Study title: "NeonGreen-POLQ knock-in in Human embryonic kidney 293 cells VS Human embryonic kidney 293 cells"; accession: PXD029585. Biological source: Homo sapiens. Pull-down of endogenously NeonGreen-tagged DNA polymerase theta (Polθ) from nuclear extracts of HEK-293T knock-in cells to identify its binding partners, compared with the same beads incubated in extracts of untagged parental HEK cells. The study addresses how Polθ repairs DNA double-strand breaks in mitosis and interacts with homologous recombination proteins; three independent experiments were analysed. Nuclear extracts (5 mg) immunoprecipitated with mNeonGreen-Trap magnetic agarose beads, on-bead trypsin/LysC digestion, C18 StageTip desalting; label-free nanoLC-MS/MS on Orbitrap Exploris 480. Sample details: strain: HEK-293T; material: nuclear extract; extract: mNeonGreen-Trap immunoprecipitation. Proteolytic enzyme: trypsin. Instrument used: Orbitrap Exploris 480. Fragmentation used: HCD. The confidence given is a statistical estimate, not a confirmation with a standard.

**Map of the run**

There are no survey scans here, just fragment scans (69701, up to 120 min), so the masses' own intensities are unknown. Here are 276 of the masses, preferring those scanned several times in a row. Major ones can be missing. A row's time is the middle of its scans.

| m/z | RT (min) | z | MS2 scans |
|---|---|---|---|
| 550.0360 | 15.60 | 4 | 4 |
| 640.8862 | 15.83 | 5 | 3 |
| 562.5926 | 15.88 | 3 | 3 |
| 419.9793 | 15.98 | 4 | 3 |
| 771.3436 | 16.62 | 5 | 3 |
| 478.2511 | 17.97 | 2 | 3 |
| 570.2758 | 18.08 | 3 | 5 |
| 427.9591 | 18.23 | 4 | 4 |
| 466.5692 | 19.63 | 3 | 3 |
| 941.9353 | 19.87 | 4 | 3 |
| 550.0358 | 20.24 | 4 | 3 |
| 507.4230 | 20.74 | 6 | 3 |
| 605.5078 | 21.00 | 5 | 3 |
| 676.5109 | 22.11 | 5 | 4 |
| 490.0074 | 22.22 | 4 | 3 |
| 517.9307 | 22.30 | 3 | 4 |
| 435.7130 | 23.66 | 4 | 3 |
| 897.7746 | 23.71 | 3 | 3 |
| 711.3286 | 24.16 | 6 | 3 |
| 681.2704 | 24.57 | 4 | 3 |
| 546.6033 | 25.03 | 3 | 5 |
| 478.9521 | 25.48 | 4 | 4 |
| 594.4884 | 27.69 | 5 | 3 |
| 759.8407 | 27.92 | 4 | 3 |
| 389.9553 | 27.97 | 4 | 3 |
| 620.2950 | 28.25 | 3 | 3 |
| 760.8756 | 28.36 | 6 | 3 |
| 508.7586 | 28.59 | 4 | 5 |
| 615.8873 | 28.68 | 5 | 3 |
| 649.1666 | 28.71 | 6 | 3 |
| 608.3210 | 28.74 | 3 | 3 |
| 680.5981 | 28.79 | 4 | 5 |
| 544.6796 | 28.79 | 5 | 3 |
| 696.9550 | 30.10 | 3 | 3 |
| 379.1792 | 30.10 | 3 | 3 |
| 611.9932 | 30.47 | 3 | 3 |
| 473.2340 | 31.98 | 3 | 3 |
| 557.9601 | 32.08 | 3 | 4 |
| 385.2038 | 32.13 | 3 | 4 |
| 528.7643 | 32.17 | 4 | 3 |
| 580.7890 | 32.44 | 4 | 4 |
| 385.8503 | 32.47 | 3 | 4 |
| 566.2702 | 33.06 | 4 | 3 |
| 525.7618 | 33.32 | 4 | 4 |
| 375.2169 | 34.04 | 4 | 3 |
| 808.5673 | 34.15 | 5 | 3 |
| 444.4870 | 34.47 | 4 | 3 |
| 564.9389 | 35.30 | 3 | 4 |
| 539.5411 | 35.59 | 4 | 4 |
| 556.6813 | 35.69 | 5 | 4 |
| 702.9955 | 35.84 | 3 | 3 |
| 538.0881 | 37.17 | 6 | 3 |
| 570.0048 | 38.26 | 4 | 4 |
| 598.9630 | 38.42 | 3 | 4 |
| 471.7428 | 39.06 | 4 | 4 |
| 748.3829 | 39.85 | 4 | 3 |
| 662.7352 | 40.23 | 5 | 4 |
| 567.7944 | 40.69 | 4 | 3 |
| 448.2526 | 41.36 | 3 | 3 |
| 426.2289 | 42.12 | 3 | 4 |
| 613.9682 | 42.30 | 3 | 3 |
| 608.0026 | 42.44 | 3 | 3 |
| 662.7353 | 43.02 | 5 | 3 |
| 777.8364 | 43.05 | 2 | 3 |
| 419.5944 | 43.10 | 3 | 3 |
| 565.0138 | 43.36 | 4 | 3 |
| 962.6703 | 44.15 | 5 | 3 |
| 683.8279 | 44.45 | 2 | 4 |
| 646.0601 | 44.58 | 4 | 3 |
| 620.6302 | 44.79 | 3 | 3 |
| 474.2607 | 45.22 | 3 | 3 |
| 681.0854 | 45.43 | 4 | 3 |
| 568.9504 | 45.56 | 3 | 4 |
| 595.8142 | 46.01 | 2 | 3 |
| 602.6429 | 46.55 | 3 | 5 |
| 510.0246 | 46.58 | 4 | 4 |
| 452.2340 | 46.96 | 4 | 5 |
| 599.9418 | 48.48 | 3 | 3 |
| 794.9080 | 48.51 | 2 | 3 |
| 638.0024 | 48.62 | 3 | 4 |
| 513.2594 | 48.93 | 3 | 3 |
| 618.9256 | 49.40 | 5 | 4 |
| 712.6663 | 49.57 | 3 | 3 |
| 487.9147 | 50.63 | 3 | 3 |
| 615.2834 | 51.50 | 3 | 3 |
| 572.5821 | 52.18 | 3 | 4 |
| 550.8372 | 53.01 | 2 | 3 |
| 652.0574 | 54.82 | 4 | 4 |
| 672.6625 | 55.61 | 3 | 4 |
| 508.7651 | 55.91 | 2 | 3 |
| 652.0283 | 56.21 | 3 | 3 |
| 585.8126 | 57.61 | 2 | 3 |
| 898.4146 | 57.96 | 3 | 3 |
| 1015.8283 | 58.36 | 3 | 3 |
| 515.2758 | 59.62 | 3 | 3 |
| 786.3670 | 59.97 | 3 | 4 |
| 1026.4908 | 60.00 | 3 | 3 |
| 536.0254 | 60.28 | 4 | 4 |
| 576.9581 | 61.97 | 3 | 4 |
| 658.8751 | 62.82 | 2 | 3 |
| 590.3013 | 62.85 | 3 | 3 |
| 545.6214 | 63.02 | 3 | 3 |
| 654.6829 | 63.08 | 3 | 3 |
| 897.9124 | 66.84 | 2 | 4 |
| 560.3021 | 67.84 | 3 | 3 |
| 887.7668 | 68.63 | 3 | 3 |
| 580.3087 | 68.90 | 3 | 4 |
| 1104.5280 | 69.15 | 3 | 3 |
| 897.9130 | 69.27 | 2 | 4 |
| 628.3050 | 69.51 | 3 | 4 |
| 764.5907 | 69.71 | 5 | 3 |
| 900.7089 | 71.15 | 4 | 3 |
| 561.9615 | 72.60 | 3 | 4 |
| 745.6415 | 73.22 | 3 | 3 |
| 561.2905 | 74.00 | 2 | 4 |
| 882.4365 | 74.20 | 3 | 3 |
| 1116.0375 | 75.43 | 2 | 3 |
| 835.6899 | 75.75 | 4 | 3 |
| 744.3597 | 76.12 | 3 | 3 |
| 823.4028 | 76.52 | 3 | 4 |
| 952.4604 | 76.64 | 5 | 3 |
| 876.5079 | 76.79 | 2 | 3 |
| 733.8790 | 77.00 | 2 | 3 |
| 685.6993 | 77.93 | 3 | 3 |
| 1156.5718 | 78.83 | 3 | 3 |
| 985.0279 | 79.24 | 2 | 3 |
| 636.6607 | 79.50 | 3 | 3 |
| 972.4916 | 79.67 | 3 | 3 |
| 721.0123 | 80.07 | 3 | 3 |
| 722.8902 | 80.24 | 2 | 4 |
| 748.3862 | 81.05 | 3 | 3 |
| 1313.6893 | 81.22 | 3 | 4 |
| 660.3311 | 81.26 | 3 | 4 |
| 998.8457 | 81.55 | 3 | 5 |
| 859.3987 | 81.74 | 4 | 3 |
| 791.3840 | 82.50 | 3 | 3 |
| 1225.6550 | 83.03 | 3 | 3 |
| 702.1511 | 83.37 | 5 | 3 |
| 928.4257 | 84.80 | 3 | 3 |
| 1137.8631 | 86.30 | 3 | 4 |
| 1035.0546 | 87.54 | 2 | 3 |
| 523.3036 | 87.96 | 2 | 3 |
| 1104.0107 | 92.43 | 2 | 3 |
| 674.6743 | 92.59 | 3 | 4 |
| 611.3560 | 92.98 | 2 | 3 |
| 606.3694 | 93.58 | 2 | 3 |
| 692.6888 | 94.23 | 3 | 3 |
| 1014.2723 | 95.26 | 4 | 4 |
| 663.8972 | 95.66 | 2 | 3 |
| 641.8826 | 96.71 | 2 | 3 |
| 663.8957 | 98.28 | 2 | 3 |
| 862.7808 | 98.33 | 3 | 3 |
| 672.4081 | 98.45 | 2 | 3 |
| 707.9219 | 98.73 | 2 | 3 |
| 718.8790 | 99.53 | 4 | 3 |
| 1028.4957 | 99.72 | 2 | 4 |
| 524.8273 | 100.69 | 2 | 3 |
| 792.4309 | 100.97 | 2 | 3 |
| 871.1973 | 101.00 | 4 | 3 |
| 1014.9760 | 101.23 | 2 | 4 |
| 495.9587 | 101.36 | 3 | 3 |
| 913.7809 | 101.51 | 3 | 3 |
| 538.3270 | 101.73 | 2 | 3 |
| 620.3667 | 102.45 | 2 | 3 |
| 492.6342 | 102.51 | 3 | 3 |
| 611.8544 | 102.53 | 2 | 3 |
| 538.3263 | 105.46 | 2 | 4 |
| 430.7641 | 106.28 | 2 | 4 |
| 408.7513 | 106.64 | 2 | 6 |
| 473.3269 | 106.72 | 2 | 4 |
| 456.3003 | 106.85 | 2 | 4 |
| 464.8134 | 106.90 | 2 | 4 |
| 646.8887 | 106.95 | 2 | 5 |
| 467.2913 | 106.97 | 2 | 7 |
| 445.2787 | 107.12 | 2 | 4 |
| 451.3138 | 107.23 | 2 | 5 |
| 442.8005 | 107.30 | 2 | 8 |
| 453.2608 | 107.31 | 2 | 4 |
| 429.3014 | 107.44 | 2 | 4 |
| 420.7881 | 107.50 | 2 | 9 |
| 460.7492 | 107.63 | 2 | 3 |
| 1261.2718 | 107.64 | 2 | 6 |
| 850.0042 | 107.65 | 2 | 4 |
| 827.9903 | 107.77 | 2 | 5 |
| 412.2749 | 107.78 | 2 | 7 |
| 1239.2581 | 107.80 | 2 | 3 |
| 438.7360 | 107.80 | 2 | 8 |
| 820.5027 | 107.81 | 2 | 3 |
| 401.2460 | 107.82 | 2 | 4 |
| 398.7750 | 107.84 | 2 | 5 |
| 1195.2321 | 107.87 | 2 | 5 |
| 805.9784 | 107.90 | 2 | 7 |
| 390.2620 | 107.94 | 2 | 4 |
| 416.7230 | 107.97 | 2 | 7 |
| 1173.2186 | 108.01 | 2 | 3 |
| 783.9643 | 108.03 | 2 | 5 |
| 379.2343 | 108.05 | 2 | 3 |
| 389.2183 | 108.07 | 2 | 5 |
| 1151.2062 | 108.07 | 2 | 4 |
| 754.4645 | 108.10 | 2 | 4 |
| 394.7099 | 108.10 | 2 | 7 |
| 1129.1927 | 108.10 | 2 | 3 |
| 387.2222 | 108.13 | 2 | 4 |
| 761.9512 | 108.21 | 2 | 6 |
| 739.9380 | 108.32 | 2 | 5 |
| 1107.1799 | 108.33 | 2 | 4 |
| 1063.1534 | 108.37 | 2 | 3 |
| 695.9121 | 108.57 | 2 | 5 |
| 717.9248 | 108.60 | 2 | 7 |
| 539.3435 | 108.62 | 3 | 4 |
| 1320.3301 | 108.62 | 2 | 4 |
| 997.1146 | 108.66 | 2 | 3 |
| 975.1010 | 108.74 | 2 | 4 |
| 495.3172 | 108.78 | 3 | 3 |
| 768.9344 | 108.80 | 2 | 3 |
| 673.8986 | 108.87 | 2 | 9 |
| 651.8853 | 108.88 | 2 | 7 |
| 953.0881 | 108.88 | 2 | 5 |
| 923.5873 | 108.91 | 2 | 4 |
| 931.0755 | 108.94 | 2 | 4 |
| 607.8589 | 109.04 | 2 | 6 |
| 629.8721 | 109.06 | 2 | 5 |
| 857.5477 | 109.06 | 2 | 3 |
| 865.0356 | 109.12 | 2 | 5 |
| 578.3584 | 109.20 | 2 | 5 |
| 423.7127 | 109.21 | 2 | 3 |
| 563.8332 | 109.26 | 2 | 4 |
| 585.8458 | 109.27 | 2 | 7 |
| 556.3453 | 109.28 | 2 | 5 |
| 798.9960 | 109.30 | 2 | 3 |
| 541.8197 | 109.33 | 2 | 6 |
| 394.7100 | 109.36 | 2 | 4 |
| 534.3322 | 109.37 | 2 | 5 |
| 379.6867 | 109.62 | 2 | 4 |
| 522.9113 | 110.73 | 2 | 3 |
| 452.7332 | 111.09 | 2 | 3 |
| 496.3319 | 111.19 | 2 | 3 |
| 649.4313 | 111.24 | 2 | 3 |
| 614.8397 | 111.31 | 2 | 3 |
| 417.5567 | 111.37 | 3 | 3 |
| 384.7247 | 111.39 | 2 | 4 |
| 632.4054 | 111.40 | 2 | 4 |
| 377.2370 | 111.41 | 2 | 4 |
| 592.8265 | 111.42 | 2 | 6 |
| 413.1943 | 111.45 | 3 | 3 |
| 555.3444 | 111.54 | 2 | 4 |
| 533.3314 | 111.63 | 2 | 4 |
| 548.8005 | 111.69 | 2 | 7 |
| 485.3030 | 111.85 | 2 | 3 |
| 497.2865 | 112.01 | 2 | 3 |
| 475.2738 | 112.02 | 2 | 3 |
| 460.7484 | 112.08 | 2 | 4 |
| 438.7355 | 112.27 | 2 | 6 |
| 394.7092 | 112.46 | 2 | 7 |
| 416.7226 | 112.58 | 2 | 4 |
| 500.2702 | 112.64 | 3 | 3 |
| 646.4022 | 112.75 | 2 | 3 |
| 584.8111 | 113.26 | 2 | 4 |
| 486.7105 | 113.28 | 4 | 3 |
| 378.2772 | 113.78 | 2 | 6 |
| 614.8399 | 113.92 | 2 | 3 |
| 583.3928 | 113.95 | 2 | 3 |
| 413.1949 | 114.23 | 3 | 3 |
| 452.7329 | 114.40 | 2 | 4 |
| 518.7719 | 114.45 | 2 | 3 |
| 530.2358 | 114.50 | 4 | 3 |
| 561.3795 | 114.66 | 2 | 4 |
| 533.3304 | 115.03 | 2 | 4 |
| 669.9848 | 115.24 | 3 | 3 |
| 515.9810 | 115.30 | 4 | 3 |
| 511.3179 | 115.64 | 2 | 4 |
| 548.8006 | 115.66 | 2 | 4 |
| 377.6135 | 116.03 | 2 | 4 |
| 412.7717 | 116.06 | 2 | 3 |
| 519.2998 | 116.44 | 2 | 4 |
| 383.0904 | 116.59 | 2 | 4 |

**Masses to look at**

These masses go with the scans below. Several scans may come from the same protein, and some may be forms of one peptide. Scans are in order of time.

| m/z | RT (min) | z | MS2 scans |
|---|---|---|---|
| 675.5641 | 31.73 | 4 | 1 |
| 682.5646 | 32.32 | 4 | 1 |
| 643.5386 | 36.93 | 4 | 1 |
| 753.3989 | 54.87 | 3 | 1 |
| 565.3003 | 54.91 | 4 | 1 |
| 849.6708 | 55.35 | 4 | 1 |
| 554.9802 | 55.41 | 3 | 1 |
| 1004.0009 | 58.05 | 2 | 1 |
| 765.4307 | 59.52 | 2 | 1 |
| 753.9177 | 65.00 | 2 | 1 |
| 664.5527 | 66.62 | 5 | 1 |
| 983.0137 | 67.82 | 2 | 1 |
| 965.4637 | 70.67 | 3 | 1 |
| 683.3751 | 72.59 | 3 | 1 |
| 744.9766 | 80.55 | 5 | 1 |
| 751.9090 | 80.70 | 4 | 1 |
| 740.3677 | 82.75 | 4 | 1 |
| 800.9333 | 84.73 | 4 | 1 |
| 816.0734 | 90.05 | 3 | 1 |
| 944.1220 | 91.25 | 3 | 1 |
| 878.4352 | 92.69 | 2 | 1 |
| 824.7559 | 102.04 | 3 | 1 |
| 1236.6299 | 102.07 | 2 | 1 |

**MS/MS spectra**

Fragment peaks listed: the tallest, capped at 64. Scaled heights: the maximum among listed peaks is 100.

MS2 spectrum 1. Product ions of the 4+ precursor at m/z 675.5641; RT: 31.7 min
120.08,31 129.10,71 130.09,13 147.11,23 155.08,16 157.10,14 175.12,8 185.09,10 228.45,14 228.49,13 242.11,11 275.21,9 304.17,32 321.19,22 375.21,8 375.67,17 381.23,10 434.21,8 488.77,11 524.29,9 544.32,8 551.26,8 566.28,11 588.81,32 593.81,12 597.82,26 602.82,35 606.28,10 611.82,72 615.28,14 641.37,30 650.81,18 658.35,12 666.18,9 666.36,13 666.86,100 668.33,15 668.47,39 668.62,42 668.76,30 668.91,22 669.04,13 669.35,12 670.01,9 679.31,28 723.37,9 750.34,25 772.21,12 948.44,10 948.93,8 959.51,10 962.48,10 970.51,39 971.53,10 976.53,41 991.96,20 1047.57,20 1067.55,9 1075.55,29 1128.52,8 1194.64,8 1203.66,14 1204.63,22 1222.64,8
Matched peaks: 129.10 = y1-H2O, 120.08 = immonium F, 641.37 = y6, 147.11 = y1, 321.19 = y6^2, 991.96 = y19^2, 155.08 = b2-H2O, 130.09 = y1-NH3, 242.11 = b3-H2O, 948.44 = y18^2, 544.32 = y5, 1128.52 = y22^2
Top hit: ATSPSSSVSGDFDDGHHSVSTPGPSRK - 0.60; alternatively none of these - 0.40

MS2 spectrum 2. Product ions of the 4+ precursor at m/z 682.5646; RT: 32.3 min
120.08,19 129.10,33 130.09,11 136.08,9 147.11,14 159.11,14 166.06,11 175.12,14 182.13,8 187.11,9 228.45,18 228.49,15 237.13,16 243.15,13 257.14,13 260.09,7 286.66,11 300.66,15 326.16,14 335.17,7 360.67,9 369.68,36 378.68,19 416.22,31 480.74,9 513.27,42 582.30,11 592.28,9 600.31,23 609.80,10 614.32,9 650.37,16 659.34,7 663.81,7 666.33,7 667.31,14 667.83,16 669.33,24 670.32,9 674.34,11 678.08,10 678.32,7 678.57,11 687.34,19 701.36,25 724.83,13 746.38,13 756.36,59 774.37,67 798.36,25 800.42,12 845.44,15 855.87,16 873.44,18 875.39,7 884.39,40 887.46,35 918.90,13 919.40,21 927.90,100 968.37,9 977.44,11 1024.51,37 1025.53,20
Matched peaks: 927.90 = y18^2, 774.37 = b8, 756.36 = b8-H2O, 513.27 = b5, 884.39 = y17^2, 1024.51 = y10, 887.46 = y9, 416.22 = b4, 798.36 = y15^2, 701.36 = y7, 669.33 = b7-H2O, 600.31 = b6, 919.40 = y18-NH3^2, 687.34 = b7, 378.68 = b8-H2O^2, 120.08 = immonium F, 873.44 = b9, 855.87 = y16^2, 845.44 = a9, 300.66 = b6^2, 175.12 = y1, 667.31 = y13^2, 159.11 = internal-SV-CO, 918.90 = y18-H2O^2, 257.14 = b5^2, 724.83 = y14^2, 746.38 = a8, 800.42 = y8, 582.30 = b6-H2O, 977.44 = y19^2, 609.80 = y12^2, 670.32 = b7-NH3, 614.32 = y6, 187.11 = internal-SV, 480.74 = b10^2, 260.09 = internal-SGD, 335.17 = b7-H2O^2, 875.39 = y17-H2O^2, 659.34 = a7
Top hit: RATSPSSSVSGDFDDGHHSVSTPGPSR - 0.99

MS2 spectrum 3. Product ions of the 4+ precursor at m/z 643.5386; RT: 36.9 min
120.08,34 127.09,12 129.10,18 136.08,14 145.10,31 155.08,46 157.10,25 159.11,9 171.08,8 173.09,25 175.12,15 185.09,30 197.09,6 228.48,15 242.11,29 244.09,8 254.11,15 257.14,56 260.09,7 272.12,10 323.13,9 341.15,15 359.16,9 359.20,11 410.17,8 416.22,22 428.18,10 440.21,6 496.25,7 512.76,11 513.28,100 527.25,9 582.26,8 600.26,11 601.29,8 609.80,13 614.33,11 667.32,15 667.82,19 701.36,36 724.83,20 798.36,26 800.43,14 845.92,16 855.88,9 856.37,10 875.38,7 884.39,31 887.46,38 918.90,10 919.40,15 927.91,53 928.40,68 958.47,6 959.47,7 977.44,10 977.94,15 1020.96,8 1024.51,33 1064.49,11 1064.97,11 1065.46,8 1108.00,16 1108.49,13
Compared with scan 2, the neutral mass is about 156.10 Da lighter. The peaks in common include that scan's y12^2, y13^2, y14^2, y15^2, y16^2, y17^2, y18^2 and y19^2.
Matched peaks: 513.28 = y5, 928.40 = y18^2 iso1, 257.14 = y5^2, 927.91 = y18^2, 155.08 = b2-H2O, 887.46 = y9, 701.36 = y7, 120.08 = immonium F, 1024.51 = y10, 884.39 = y17^2, 145.10 = a2, 185.09 = internal-SP, 242.11 = b3-H2O, 798.36 = y15^2, 157.10 = internal-SP-CO, 173.09 = b2, 416.22 = y4, 724.83 = y14^2, 667.82 = y13^2 iso1, 1108.00 = y22^2, 254.11 = internal-SPS-H2O, 667.32 = y13^2, 919.40 = y18-NH3^2, 175.12 = y1, 977.94 = y19^2 iso1, 800.43 = y8, 609.80 = y12^2, 600.26 = b7-H2O, 359.20 = y3, 614.33 = y6, 512.76 = y10^2, 977.44 = y19^2, 918.90 = y18-H2O^2, 272.12 = internal-SPS, 359.16 = internal-SPSS, 855.88 = y16^2, 1020.96 = y20^2, 601.29 = y12-NH3^2, 260.09 = internal-SGD, 875.38 = y17-H2O^2, 496.25 = y5-NH3
Top hit: ATSPSSSVSGDFDDGHHSVSTPGPSR - 0.99

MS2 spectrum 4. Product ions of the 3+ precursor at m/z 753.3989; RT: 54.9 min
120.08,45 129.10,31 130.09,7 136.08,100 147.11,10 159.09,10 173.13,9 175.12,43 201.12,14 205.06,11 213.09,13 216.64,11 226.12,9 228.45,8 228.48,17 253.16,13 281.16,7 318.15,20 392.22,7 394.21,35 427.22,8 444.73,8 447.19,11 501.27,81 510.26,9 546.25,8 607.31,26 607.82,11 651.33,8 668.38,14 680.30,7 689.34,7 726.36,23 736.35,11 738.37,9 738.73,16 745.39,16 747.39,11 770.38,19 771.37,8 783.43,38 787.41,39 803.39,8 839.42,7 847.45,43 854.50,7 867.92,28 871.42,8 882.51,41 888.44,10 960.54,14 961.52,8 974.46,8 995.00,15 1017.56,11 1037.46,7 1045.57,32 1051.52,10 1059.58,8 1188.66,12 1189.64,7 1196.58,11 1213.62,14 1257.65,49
Matched peaks: 136.08 = immonium Y, 501.27 = y8^2, 1257.65 = b11, 175.12 = y1, 882.51 = b8, 787.41 = y6, 783.43 = b7, 394.21 = y6^2, 1045.57 = b9, 607.31 = y10^2, 770.38 = y6-NH3, 995.00 = y17^2, 1213.62 = y10, 253.16 = b2-NH3, 213.09 = internal-PD, 216.64 = y3^2, 747.39 = parent-H2O^3, 1196.58 = y10-NH3, 888.44 = y7, 738.37 = y12^2, 444.73 = y7^2, 427.22 = internal-PDLT, 871.42 = y7-NH3, 281.16 = y4^2, 392.22 = b7^2
Top hit: LRAALEEVYPDLTPEETRR - 0.99

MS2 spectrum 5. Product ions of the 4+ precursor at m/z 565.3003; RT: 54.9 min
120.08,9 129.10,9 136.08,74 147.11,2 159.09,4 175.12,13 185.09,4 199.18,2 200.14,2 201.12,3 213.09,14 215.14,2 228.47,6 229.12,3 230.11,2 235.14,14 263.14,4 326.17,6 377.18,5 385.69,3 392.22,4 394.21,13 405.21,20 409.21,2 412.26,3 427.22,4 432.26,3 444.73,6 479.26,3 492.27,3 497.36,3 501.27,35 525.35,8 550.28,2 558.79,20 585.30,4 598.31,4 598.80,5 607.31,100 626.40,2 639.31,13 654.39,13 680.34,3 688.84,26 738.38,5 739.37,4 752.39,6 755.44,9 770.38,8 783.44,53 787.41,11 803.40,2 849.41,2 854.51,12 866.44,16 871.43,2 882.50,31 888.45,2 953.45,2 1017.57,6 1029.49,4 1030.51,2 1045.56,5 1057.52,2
The same neutral mass as scan 4, at another charge and at about the same time. The peaks in common include that scan's y1, y6, y6^2, y7, y7^2, y8^2, y10^2 and y12^2.
Matched peaks: 607.31 = y10^2, 136.08 = immonium Y, 783.44 = b7, 501.27 = y8^2, 882.50 = b8, 688.84 = y11^2, 558.79 = y9^2, 405.21 = y10^3, 213.09 = internal-PD, 394.21 = y6^2, 175.12 = y1, 654.39 = b6, 854.51 = a8, 787.41 = y6, 755.44 = a7, 525.35 = b5, 770.38 = y6-NH3, 1017.57 = a9, 326.17 = internal-PDL, 444.73 = y7^2, 1045.56 = b9, 738.38 = y12^2, 598.80 = y10-NH3^2, 263.14 = y6^3, 185.09 = internal-PD-CO, 427.22 = internal-PDLT, 598.31 = y10-H2O^2, 392.22 = b7^2, 201.12 = internal-EV-CO, 492.27 = y8-H2O^2, 385.69 = y6-NH3^2, 229.12 = internal-EV, 412.26 = b4, 432.26 = y3, 215.14 = internal-LT, 550.28 = y9-NH3^2, 871.43 = y7-NH3, 626.40 = a6, 888.45 = y7
Top hit: LRAALEEVYPDLTPEETRR - 0.99

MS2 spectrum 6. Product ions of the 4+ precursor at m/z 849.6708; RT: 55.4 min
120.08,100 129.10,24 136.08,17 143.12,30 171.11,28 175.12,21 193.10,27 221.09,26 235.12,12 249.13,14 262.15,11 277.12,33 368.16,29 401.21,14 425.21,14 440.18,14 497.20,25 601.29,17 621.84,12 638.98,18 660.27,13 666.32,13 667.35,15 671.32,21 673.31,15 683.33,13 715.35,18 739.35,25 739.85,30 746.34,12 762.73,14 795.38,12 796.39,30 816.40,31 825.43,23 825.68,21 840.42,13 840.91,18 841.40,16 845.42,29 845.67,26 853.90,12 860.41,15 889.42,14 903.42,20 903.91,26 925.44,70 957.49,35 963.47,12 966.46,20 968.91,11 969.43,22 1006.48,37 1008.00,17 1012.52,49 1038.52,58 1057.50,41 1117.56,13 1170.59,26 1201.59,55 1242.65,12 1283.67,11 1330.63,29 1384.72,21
Matched peaks: 120.08 = immonium F, 1012.52 = y10, 1057.50 = b10, 1006.48 = y19^2, 957.49 = y19-H3PO4^2, 816.40 = b7, 845.42 = parent-NH3^4, 845.67 = parent-NH3^4 iso1, 1170.59 = b11, 175.12 = y1, 1384.72 = b13, 671.32 = y19^3, 715.35 = b6, 1008.00 = y20-H3PO4^2, 601.29 = internal-PAFTPS, 249.13 = b4^2, 889.42 = y17^2, 853.90 = y16^2, 1283.67 = b12
Top hit: RDQPAFTPSGILTPHALGSRNS[Phospho]PGSQVASNPR - 0.65; alternatively RDQPAFTPSGILTPHALGS[Phospho]RNSPGSQVASNPR - 0.20; alternatively none of these - 0.15
Too few site-determining ions to place the modification firmly.

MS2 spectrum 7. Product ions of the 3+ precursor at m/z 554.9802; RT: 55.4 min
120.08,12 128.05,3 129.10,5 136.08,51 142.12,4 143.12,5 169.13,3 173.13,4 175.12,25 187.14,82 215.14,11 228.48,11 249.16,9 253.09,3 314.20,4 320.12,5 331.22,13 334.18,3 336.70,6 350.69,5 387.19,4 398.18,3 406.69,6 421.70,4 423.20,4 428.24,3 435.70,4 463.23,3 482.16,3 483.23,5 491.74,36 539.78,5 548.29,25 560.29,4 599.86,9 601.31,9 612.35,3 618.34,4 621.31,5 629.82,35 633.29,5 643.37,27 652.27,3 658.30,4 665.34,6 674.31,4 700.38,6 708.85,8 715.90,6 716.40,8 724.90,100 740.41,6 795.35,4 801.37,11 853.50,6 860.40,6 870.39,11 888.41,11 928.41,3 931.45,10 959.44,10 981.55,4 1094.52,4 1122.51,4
Matched peaks: 724.90 = y12^2, 187.14 = a2, 136.08 = immonium Y, 643.37 = y11^2, 175.12 = y1, 331.22 = y2, 215.14 = b2, 599.86 = y10^2, 716.40 = y12-H2O^2 iso1, 740.41 = y6-NH3, 715.90 = y12-H2O^2, 853.50 = y7-NH3, 314.20 = y2-NH3, 612.35 = y5-NH3, 428.24 = y3-NH3
Top hit: TIYSSLQLQALNRR - 0.90

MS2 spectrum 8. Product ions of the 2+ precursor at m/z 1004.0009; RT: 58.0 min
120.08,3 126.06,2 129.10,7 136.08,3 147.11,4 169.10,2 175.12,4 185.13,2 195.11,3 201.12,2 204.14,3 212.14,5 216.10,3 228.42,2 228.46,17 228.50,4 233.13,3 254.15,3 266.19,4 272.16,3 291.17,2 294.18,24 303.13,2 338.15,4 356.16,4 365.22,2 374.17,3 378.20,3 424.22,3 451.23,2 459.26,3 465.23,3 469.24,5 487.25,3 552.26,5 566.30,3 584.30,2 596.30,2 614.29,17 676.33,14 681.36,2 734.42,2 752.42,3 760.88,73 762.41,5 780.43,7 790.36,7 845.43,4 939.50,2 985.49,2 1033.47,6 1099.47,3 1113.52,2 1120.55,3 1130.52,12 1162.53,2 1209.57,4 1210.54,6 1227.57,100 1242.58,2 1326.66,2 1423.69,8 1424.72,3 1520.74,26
Matched peaks: 1227.57 = y12, 760.88 = y15^2, 1520.74 = y15, 294.18 = internal-PPV, 614.29 = y12^2, 676.33 = y7, 1130.52 = y11, 1423.69 = y14, 780.43 = b9, 129.10 = y1-H2O, 790.36 = y8, 1033.47 = y10, 1210.54 = y12-NH3, 552.26 = internal-PPGWN, 762.41 = b9-H2O, 469.24 = b6-H2O, 1209.57 = y12-H2O, 147.11 = y1, 487.25 = b6, 254.15 = b3-H2O, 378.20 = y4, 272.16 = b3, 566.30 = b7-H2O, 195.11 = internal-PP, 204.14 = y2, 459.26 = a6, 216.10 = internal-SAG, 465.23 = y5, 185.13 = b2, 1326.66 = y13, 291.17 = y3, 584.30 = b7, 201.12 = internal-LS, 303.13 = internal-SAGS, 681.36 = b8
Top hit: ALSAGSPPVPPGWNPNSSSGK - 0.99

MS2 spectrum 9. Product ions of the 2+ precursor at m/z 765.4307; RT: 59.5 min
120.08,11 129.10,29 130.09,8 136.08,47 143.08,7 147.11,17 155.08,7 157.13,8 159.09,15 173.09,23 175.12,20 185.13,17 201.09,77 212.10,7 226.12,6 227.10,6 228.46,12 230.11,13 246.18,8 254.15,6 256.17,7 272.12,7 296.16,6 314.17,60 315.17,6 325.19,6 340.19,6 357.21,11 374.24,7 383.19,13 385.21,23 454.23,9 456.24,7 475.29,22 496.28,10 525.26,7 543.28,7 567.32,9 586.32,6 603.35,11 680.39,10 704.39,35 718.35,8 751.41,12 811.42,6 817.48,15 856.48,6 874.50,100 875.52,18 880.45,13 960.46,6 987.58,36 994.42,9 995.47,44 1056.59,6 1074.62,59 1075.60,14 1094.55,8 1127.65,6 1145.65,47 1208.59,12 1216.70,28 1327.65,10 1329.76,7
Matched peaks: 874.50 = y8, 201.09 = b2, 314.17 = b3, 1074.62 = y10, 1145.65 = y11, 987.58 = y9, 704.39 = y6, 129.10 = y1-H2O, 1216.70 = y12, 385.21 = b4, 173.09 = a2, 475.29 = y4, 185.13 = internal-LA, 147.11 = y1, 817.48 = y7, 230.11 = internal-TQ, 603.35 = y5, 357.21 = y3-NH3, 130.09 = y1-NH3, 157.13 = internal-LA-CO, 246.18 = y2, 543.28 = b6, 456.24 = b5, 212.10 = internal-TQ-H2O, 374.24 = y3, 525.26 = b6-H2O, 143.08 = internal-AA, 256.17 = internal-LAA, 296.16 = b3-H2O, 1127.65 = y11-H2O, 586.32 = y5-NH3
Top hit: AELAASLGLTQTQVK - 0.99

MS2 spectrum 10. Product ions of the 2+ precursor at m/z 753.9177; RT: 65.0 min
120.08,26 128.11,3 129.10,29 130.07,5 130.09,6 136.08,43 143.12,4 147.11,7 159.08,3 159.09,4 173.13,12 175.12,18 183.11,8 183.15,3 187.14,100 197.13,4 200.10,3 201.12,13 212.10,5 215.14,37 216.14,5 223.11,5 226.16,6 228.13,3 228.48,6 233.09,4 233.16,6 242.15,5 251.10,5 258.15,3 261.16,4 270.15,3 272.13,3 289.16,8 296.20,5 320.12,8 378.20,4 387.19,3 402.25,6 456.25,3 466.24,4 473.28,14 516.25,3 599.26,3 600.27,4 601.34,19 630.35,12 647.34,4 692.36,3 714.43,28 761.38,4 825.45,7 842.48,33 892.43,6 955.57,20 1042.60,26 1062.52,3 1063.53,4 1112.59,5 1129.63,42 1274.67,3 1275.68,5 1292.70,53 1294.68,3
Matched peaks: 187.14 = a2, 1292.70 = y11, 136.08 = immonium Y, 1129.63 = y10, 215.14 = b2, 842.48 = y7, 714.43 = y6, 1042.60 = y9, 955.57 = y8, 601.34 = y5, 175.12 = y1, 473.28 = y4, 201.12 = internal-SL, 173.13 = internal-SL-CO, 289.16 = y2, 183.11 = internal-SL-H2O, 825.45 = y7-NH3, 402.25 = y3, 251.10 = internal-YS, 1275.68 = y11-NH3, 223.11 = internal-YS-CO, 242.15 = internal-LQ, 647.34 = b6-H2O, 378.20 = b3, 197.13 = b2-H2O, 233.09 = internal-YS-H2O, 200.10 = internal-QA, 228.13 = internal-LN, 456.25 = y4-NH3, 272.13 = y2-NH3
Top hit: TIYSSLQLQALNR - 0.99

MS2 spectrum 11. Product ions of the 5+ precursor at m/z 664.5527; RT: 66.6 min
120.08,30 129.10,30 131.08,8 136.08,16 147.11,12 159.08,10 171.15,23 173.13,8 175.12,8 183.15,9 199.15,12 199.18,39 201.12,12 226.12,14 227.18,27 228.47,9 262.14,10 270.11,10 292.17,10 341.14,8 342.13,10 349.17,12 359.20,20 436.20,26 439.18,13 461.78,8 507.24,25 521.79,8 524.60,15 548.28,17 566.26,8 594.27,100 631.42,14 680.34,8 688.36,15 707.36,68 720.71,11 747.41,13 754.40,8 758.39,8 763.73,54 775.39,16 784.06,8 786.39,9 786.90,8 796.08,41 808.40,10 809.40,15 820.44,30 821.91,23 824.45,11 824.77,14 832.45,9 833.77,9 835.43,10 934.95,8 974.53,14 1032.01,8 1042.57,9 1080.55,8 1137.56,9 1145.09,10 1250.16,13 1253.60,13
Matched peaks: 594.27 = y6, 707.36 = y7, 763.73 = b21^3, 796.08 = b22^3, 199.18 = a2, 120.08 = immonium F, 129.10 = y1-H2O, 820.44 = y8, 227.18 = b2, 436.20 = y4, 507.24 = y5, 136.08 = immonium Y, 631.42 = b5, 974.53 = b18^2, 747.41 = b14^2, 1250.16 = b23^2, 439.18 = internal-PDEP, 349.17 = y3, 201.12 = internal-SI, 147.11 = y1, 720.71 = b20^3, 1145.09 = b21^2, 159.08 = internal-SA, 342.13 = internal-PDE, 262.14 = y2, 292.17 = internal-YK, 832.45 = b16^2, 833.77 = b23^3, 131.08 = internal-SA-CO, 173.13 = internal-SI-CO, 461.78 = b8^2
Top hit: ILYKLPGHAGSINEVAFHPDEPIIISASSDK - 0.99

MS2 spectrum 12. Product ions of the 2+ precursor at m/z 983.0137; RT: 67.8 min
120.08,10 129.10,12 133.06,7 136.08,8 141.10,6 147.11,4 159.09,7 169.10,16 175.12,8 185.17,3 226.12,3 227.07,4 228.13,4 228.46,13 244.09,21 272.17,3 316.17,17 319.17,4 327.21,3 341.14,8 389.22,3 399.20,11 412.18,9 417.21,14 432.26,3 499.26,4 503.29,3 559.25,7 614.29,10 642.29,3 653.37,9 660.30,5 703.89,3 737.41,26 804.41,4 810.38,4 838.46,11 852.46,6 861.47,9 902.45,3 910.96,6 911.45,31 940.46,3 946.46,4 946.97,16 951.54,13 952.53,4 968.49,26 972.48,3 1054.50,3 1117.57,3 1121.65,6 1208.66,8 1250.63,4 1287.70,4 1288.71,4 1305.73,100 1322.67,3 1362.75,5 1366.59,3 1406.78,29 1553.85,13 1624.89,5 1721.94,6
Matched peaks: 1305.73 = y13, 1406.78 = y14, 737.41 = y7, 244.09 = b2, 316.17 = internal-PAF, 169.10 = internal-PA, 417.21 = internal-PAFT, 951.54 = y9, 1553.85 = y15, 838.46 = y8, 120.08 = immonium F, 412.18 = b4, 861.47 = y17^2, 653.37 = y13^2, 341.14 = b3, 175.12 = y1, 559.25 = b5, 1121.65 = y11, 141.10 = internal-PA-CO, 852.46 = y17-H2O^2, 1721.94 = y17, 660.30 = b6, 1624.89 = y16, 319.17 = y3, 1288.71 = y13-NH3, 227.07 = b2-NH3, 703.89 = y14^2, 226.12 = internal-QP, 503.29 = y5, 642.29 = b6-H2O, 432.26 = y4
Top hit: DQPAFTPSGILTPHALGSR - 0.99

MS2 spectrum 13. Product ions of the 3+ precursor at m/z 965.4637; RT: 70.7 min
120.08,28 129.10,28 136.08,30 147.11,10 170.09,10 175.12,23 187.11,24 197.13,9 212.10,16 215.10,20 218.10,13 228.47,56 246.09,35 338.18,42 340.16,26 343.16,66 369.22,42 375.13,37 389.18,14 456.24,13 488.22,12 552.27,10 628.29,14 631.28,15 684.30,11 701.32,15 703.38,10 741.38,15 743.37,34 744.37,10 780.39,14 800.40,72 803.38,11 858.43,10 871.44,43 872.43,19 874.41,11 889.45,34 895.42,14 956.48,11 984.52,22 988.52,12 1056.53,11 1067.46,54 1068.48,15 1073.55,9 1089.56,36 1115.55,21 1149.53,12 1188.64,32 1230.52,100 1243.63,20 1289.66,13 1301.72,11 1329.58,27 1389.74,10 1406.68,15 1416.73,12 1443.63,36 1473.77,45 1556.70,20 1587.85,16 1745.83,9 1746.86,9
Matched peaks: 800.40 = y8, 871.44 = y9, 369.22 = y3, 743.37 = y7, 136.08 = immonium Y, 120.08 = immonium F, 340.16 = internal-QPN, 175.12 = y1, 984.52 = y10, 1115.55 = y11, 1243.63 = y12, 212.10 = internal-GPG, 631.28 = internal-PNQYQ, 1406.68 = y13, 389.18 = b3, 1149.53 = b10, 874.41 = b8, 803.38 = b7, 197.13 = b2-CH4SO, 1745.83 = y16
Top hit: M[Oxidation]LQTQNAAFQPNQYQMLAGPGGYPPR - 0.99
Another precursor seems to contribute: DVQIGDIVTVGECRPLSK/2 at m/z 965.01, with 147.11 = y1, 215.10 = b2, 343.16 = b3, 456.24 = b4, 628.29 = b6, 741.38 = b7, 889.45 = y8, 988.52 = y9, 1089.56 = y10, 1188.64 = y11, 1301.72 = y12, 1473.77 = y14

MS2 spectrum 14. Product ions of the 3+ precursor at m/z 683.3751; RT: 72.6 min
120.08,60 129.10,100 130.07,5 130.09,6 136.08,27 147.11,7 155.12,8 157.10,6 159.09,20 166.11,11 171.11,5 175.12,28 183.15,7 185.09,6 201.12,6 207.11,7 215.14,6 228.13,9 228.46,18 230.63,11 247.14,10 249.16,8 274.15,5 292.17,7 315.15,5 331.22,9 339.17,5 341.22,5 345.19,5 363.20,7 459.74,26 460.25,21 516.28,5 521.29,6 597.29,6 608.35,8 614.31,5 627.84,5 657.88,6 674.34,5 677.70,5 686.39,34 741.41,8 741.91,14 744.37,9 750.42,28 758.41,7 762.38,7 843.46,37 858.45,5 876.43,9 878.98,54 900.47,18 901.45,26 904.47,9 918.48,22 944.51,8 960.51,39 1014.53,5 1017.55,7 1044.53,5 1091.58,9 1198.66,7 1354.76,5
Matched peaks: 129.10 = internal-GV-CO, 120.08 = immonium F, 878.98 = y15^2, 960.51 = y16^2, 843.46 = y14^2, 686.39 = y12^2, 175.12 = y1, 750.42 = y13^2, 136.08 = immonium Y, 901.45 = y7-NH3, 459.74 = y7^2, 918.48 = y7, 159.09 = immonium W, 900.47 = y7-H2O, 741.91 = y13-NH3^2, 166.11 = y2^2, 230.63 = y3^2, 247.14 = internal-FV, 228.13 = internal-GVA, 904.47 = b8, 331.22 = y2, 744.37 = internal-PFVDER, 608.35 = y10^2, 741.41 = y13-H2O^2, 363.20 = b3, 1198.66 = y10-NH3, 292.17 = b2, 1017.55 = b9, 657.88 = y11^2, 157.10 = internal-GV, 1014.53 = y8-NH3, 341.22 = internal-GVAL, 516.28 = y8^2, 315.15 = internal-WQ, 274.15 = b2-H2O, 345.19 = b3-H2O, 677.70 = parent-NH3^3, 171.11 = internal-VA
Top hit: KYAWQGVALLPFVDERR - 0.99

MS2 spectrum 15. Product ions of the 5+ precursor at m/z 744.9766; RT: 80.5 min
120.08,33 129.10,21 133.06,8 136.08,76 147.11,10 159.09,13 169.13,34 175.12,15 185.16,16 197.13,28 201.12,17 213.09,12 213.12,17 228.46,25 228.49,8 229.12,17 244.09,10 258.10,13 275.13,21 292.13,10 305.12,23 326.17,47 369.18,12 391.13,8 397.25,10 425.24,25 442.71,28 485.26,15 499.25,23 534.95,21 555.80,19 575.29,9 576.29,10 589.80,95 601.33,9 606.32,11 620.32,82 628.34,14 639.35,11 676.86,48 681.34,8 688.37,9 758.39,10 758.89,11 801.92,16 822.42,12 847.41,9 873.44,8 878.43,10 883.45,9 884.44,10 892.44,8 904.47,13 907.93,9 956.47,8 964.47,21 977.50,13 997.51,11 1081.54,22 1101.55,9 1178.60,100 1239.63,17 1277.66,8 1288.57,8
Matched peaks: 1178.60 = y11, 589.80 = y11^2, 620.32 = b10^2, 136.08 = immonium Y, 676.86 = b11^2, 326.17 = internal-EPV, 169.13 = internal-PV-CO, 120.08 = immonium F, 197.13 = internal-PV, 442.71 = b7^2, 425.24 = internal-PVEV, 499.25 = b8^2, 1081.54 = y10, 534.95 = y15^3, 129.10 = y1-H2O, 275.13 = b2, 555.80 = b9^2, 1239.63 = b10, 229.12 = internal-VE, 201.12 = internal-VE-CO, 801.92 = y15^2, 485.26 = b4, 822.42 = b13^2, 369.18 = b6^2, 639.35 = y6, 758.89 = b12^2 iso1, 997.51 = b8, 758.39 = b12^2, 292.13 = internal-YQ, 147.11 = y1, 1277.66 = y12
Top hit: HHPLHDFILELYQTGSTEPVEVPPELCHGIQGK - 0.99

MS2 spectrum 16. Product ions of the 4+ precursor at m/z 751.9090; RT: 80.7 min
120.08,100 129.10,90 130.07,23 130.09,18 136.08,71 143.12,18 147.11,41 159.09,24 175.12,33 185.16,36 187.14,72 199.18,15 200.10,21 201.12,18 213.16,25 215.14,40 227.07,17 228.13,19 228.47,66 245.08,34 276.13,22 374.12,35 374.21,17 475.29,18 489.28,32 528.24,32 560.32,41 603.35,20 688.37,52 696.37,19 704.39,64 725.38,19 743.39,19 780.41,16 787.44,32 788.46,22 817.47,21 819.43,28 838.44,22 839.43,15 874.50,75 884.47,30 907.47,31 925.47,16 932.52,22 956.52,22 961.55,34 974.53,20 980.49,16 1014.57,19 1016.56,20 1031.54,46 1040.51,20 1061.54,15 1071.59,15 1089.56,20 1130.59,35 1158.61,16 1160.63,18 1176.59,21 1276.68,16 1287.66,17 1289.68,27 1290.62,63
Relative to scan 9, this peptide measures about 1474.76 Da heavier. Shared peaks include scan 9's y1, y4, y5, y6, y7 and y8.
Matched peaks: 120.08 = immonium F, 129.10 = y1-H2O, 874.50 = y8, 136.08 = immonium Y, 704.39 = y6, 147.11 = y1, 838.44 = b14^2, 956.52 = y18^2, 276.13 = b2, 817.47 = y7, 603.35 = y5, 696.37 = internal-PERAEL, 475.29 = y4, 130.09 = y1-NH3, 980.49 = b8
Top hit: FQQTQYLALPERAELAASLGLTQTQVK - 0.90

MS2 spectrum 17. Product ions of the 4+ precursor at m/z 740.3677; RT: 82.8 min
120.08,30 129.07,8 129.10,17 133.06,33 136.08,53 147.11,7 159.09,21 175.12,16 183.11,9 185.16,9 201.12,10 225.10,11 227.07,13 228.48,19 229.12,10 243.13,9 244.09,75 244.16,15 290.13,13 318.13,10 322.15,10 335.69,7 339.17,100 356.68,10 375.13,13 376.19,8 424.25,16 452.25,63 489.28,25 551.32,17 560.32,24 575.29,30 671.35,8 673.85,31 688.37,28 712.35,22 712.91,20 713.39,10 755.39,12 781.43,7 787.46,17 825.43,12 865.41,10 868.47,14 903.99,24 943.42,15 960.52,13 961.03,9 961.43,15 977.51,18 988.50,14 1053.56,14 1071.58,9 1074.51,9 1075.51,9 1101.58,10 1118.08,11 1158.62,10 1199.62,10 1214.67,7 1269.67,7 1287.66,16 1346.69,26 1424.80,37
Matched peaks: 136.08 = immonium Y, 673.85 = y12^2, 120.08 = immonium F, 575.29 = b5, 1346.69 = y12, 787.46 = y7, 129.10 = y1-H2O, 961.43 = b9, 943.42 = b9-H2O, 755.39 = y13^2, 1075.51 = b10 iso1, 1074.51 = b10, 376.19 = internal-IDF, 147.11 = y1
Top hit: KLMSDPDSSIIDFYPEDFAIDLNGKK - 0.90
Another precursor seems to contribute: DQMWYEDALASSHPIILYLHGNAGTR/4 at m/z 740.36, with 175.12 = y1, 244.09 = b2, 375.13 = b3, 712.35 = y7, 825.43 = y8, 988.50 = y9, 1101.58 = y10, 1214.67 = y11, 1424.80 = y13

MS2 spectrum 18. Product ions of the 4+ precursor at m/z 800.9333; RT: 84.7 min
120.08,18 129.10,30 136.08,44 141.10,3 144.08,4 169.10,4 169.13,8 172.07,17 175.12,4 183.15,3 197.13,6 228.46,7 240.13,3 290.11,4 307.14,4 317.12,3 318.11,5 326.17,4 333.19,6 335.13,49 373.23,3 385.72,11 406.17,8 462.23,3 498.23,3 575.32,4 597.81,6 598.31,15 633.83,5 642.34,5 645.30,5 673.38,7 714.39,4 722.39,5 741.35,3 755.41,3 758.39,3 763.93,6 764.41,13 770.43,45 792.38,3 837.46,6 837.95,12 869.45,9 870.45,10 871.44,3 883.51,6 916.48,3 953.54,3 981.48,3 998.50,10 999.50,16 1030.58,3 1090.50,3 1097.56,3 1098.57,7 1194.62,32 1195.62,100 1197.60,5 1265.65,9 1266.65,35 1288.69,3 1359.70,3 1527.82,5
Matched peaks: 770.43 = y6, 129.10 = y1-H2O, 120.08 = immonium F, 764.41 = y14^2, 837.95 = y15^2, 385.72 = y6^2, 406.17 = internal-SGNF, 673.38 = y5, 763.93 = b14^2, 883.51 = y7, 837.46 = b15^2, 1527.82 = y14, 714.39 = b13^2, 1288.69 = y11, 240.13 = internal-PAA, 373.23 = internal-KPF, 1030.58 = y8, 1359.70 = y12, 498.23 = internal-PAASGN, 755.41 = b14-NH3^2
Top hit: GTKPFKPLEQLMGVFPAASGNFLPPSWRK - 0.90

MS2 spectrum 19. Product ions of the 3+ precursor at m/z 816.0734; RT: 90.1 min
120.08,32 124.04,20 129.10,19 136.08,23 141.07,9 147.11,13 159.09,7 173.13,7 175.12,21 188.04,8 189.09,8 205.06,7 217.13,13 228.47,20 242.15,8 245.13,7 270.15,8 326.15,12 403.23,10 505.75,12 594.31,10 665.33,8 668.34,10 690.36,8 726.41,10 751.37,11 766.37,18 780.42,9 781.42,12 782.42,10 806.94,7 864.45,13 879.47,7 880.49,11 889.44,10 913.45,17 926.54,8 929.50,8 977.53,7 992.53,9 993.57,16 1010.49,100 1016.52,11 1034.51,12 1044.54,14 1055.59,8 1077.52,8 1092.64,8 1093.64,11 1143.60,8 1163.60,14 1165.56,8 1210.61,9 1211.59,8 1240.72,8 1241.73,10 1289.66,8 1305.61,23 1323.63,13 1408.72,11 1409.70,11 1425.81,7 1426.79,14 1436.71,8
Matched peaks: 1010.49 = y8, 120.08 = immonium F, 1305.61 = b11-H2O, 136.08 = immonium Y, 175.12 = y1, 766.37 = y6, 913.45 = y7, 1323.63 = b11, 505.75 = y8^2, 1034.51 = b8, 1016.52 = b8-H2O, 1408.72 = a12, 403.23 = y3, 1210.61 = y10, 665.33 = y5, 1436.71 = b12, 1165.56 = b9
Top hit: EYLERELTMASLPFTFDVER - 0.99

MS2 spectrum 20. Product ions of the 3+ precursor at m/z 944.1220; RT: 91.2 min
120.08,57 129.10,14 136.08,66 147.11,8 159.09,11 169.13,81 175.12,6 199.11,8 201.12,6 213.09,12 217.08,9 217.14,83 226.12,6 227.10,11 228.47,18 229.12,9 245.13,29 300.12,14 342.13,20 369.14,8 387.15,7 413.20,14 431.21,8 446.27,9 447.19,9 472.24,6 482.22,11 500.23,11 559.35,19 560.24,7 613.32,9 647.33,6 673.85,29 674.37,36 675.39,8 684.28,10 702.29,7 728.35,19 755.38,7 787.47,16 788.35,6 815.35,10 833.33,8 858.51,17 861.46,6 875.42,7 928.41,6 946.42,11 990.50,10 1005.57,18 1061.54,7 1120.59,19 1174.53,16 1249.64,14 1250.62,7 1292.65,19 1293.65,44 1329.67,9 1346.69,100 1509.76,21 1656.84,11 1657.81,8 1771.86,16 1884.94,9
Against scan 17, this peptide measures about 128.10 Da lighter. The peaks in common include scan 17's y1, y7, y12, y12^2 and y13^2. Shifted by that mass: scan 17's b5 to 447.19 (b4 here), b9 to 833.33 (b8 here), b10 to 946.42 (b9 here).
Matched peaks: 1346.69 = y12, 217.14 = a2, 136.08 = immonium Y, 120.08 = immonium F, 674.37 = y6, 245.13 = b2, 673.85 = y12^2, 1509.76 = y13, 342.13 = internal-PED, 1120.59 = y10, 559.35 = y5, 1005.57 = y9, 858.51 = y8, 787.47 = y7, 1771.86 = y15, 1174.53 = b11, 300.12 = internal-SDP, 129.10 = y1-H2O, 1249.64 = y11, 213.09 = internal-DP, 946.42 = b9, 500.23 = internal-PDSSI, 227.10 = internal-PE, 1656.84 = y14, 990.50 = y17-H2O^2, 613.32 = internal-PDSSII, 229.12 = internal-ID, 1329.67 = y12-NH3, 1884.94 = y16, 446.27 = y4, 447.19 = b4, 833.33 = b8, 147.11 = y1, 199.11 = internal-PE-CO, 755.38 = y13^2, 560.24 = internal-PEDFA, 387.15 = internal-PDSS, 928.41 = b9-H2O, 201.12 = internal-SI
Top hit: LMSDPDSSIIDFYPEDFAIDLNGKK - 0.99

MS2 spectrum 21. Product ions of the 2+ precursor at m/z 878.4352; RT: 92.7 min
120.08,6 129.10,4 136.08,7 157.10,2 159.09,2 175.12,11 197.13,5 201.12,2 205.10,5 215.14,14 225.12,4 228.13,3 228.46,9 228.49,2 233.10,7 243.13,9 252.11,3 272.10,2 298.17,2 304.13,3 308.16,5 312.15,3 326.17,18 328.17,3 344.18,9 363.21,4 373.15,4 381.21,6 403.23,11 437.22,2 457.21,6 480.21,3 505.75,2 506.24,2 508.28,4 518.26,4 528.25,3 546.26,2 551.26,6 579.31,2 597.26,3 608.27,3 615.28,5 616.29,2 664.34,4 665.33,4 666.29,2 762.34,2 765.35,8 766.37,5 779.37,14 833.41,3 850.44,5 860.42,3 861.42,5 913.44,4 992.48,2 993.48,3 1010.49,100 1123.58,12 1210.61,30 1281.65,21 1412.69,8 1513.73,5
Relative to scan 19, this peptide measures about 690.34 Da lighter. Recurring here: scan 19's y1, y3, y5, y6, y7, y8, y8^2 and y10.
Matched peaks: 1010.49 = y8, 1210.61 = y10, 1281.65 = y11, 326.17 = b3-H2O, 215.14 = a2, 1123.58 = y9, 175.12 = y1, 403.23 = y3, 344.18 = b3, 243.13 = b2, 1412.69 = y12, 233.10 = internal-TM, 120.08 = immonium F, 457.21 = b4-H2O, 766.37 = y6, 1513.73 = y13, 615.28 = b6-H2O, 205.10 = internal-TM-CO, 913.44 = y7, 518.26 = y4, 225.12 = b2-H2O, 665.33 = y5, 608.27 = internal-PFTFD, 528.25 = b5-H2O, 993.48 = y8-NH3, 505.75 = y8^2, 546.26 = b5, 992.48 = y8-H2O, 298.17 = internal-SLP, 201.12 = internal-SL
Top hit: ELTMASLPFTFDVER - 0.99

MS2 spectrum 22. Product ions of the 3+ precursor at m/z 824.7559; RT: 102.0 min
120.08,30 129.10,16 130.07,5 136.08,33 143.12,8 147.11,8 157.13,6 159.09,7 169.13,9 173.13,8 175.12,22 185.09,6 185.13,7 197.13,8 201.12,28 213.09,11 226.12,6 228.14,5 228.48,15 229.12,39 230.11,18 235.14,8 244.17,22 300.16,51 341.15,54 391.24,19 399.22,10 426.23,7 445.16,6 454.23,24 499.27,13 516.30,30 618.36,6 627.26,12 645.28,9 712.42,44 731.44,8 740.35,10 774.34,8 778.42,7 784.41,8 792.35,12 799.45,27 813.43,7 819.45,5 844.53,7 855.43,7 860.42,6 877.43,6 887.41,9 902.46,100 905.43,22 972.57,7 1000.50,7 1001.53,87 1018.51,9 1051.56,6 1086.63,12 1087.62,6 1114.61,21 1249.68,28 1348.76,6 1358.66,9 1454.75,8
Matched peaks: 902.46 = y8, 1001.53 = y9, 341.15 = internal-PDQ, 712.42 = y6, 229.12 = internal-LD, 516.30 = y4, 120.08 = immonium F, 201.12 = internal-SL, 799.45 = y7, 454.23 = internal-LPDQ, 175.12 = y1, 905.43 = b8, 1114.61 = y10, 499.27 = y4-NH3, 792.35 = b7, 213.09 = internal-PD, 1018.51 = b9, 169.13 = internal-PV-CO, 887.41 = b8-H2O, 1358.66 = b12, 784.41 = y14^2, 173.13 = internal-SL-CO, 1454.75 = y13, 774.34 = b7-H2O, 197.13 = internal-PV, 185.13 = internal-AI, 1000.50 = b9-H2O, 445.16 = internal-DEEA, 877.43 = a8, 185.09 = internal-SP, 157.13 = internal-AI-CO
Top hit: FSLDEEAILPDQIVCSPVPMLR - 0.90

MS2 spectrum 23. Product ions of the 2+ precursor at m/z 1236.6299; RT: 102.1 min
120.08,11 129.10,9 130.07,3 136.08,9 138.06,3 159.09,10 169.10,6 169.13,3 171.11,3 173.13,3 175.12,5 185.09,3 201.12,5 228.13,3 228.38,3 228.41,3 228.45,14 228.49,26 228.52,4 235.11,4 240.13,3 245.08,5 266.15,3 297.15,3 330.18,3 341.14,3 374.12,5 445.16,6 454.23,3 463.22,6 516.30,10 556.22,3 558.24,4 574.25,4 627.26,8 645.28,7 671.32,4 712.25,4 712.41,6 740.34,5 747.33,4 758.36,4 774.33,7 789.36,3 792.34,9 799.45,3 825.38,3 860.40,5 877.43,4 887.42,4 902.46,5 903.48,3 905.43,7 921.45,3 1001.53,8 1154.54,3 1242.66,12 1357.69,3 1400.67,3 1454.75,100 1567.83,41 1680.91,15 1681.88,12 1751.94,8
The same neutral mass as scan 22, in a different charge state and at about the same time. Recurring here: scan 22's b8, y1, y4, y6, y7, y8, y9 and y13.
Matched peaks: 1454.75 = y13, 1567.83 = y14, 1680.91 = y15, 1242.66 = y11, 120.08 = immonium F, 516.30 = y4, 792.34 = b7, 1751.94 = y16, 1001.53 = y9, 905.43 = b8, 774.33 = b7-H2O, 463.22 = b4, 712.41 = y6, 445.16 = internal-DEEA, 902.46 = y8, 201.12 = internal-SL, 374.12 = internal-DEE, 175.12 = y1, 245.08 = internal-DE, 877.43 = a8, 574.25 = b5-H2O, 887.42 = b8-H2O, 235.11 = b2, 341.14 = internal-PDQ, 1357.69 = y12, 330.18 = b3-H2O, 454.23 = internal-LPDQ, 185.09 = internal-SP, 799.45 = y7, 173.13 = internal-SL-CO
Top hit: FSLDEEAILPDQIVCSPVPMLR - 0.99

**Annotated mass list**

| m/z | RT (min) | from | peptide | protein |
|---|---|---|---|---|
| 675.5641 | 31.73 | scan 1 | ATSPSSSVSGDFDDGHHSVSTPGPSRK (uncertain) | PBRM1, if the peptide is right |
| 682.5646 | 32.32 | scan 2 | RATSPSSSVSGDFDDGHHSVSTPGPSR | PBRM1 |
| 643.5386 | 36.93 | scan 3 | ATSPSSSVSGDFDDGHHSVSTPGPSR | PBRM1 |
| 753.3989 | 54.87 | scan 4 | LRAALEEVYPDLTPEETRR | XRN2 |
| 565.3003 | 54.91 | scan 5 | LRAALEEVYPDLTPEETRR | XRN2 |
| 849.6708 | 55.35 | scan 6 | RDQPAFTPSGILTPHALGSRNS[Phospho]PGSQVASNPR (site uncertain) | XRN2 |
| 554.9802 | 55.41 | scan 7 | TIYSSLQLQALNRR | DLX1 |
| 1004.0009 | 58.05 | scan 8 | ALSAGSPPVPPGWNPNSSSGK | DLX1 |
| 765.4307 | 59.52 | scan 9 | AELAASLGLTQTQVK | DLX1 (or a close relative) |
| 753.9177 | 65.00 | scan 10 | TIYSSLQLQALNR | DLX1 |
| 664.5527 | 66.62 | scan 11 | ILYKLPGHAGSINEVAFHPDEPIIISASSDK | SNRNP40 |
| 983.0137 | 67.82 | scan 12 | DQPAFTPSGILTPHALGSR | XRN2 |
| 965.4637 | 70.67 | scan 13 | M[Oxidation]LQTQNAAFQPNQYQMLAGPGGYPPR | XRN2 |
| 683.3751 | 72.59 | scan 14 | KYAWQGVALLPFVDERR | XRN2 |
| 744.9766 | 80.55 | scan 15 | HHPLHDFILELYQTGSTEPVEVPPELCHGIQGK | XRN2 |
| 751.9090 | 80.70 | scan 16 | FQQTQYLALPERAELAASLGLTQTQVK | DLX1 (or a close relative) |
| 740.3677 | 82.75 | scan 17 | KLMSDPDSSIIDFYPEDFAIDLNGKK | XRN2 |
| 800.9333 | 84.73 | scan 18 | GTKPFKPLEQLMGVFPAASGNFLPPSWRK | XRN2 |
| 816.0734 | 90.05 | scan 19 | EYLERELTMASLPFTFDVER | XRN2 |
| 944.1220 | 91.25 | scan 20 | LMSDPDSSIIDFYPEDFAIDLNGKK | XRN2 |
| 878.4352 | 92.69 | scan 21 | ELTMASLPFTFDVER | XRN2 |
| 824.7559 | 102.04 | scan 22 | FSLDEEAILPDQIVCSPVPMLR | XRN2 |
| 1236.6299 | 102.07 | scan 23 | FSLDEEAILPDQIVCSPVPMLR | XRN2 |

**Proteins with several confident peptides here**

- Scans 2 and 3: 2 peptides of Protein polybromo-1 (PBRM1, Q86U86). These scans cover residues 7-33 of its 1689 residues. Scan 1 may belong here too.
- Scans 4, 5, 6, 12, 13, 14, 15, 17, 18, 19, 20, 21, 22 and 23: 12 peptides of 5'-3' exoribonuclease 2 (XRN2, Q9H0D6). These scans cover residues 311-330, 427-458, 588-676, 689-743 and 896-921 of its 950 residues.
- Scans 7, 8, 9, 10 and 16: 5 peptides of Homeobox protein DLX-1 (DLX1, P56177). These scans cover residues 133-173 and 204-224 of its 255 residues. 2 of the peptides could also come from a close relative.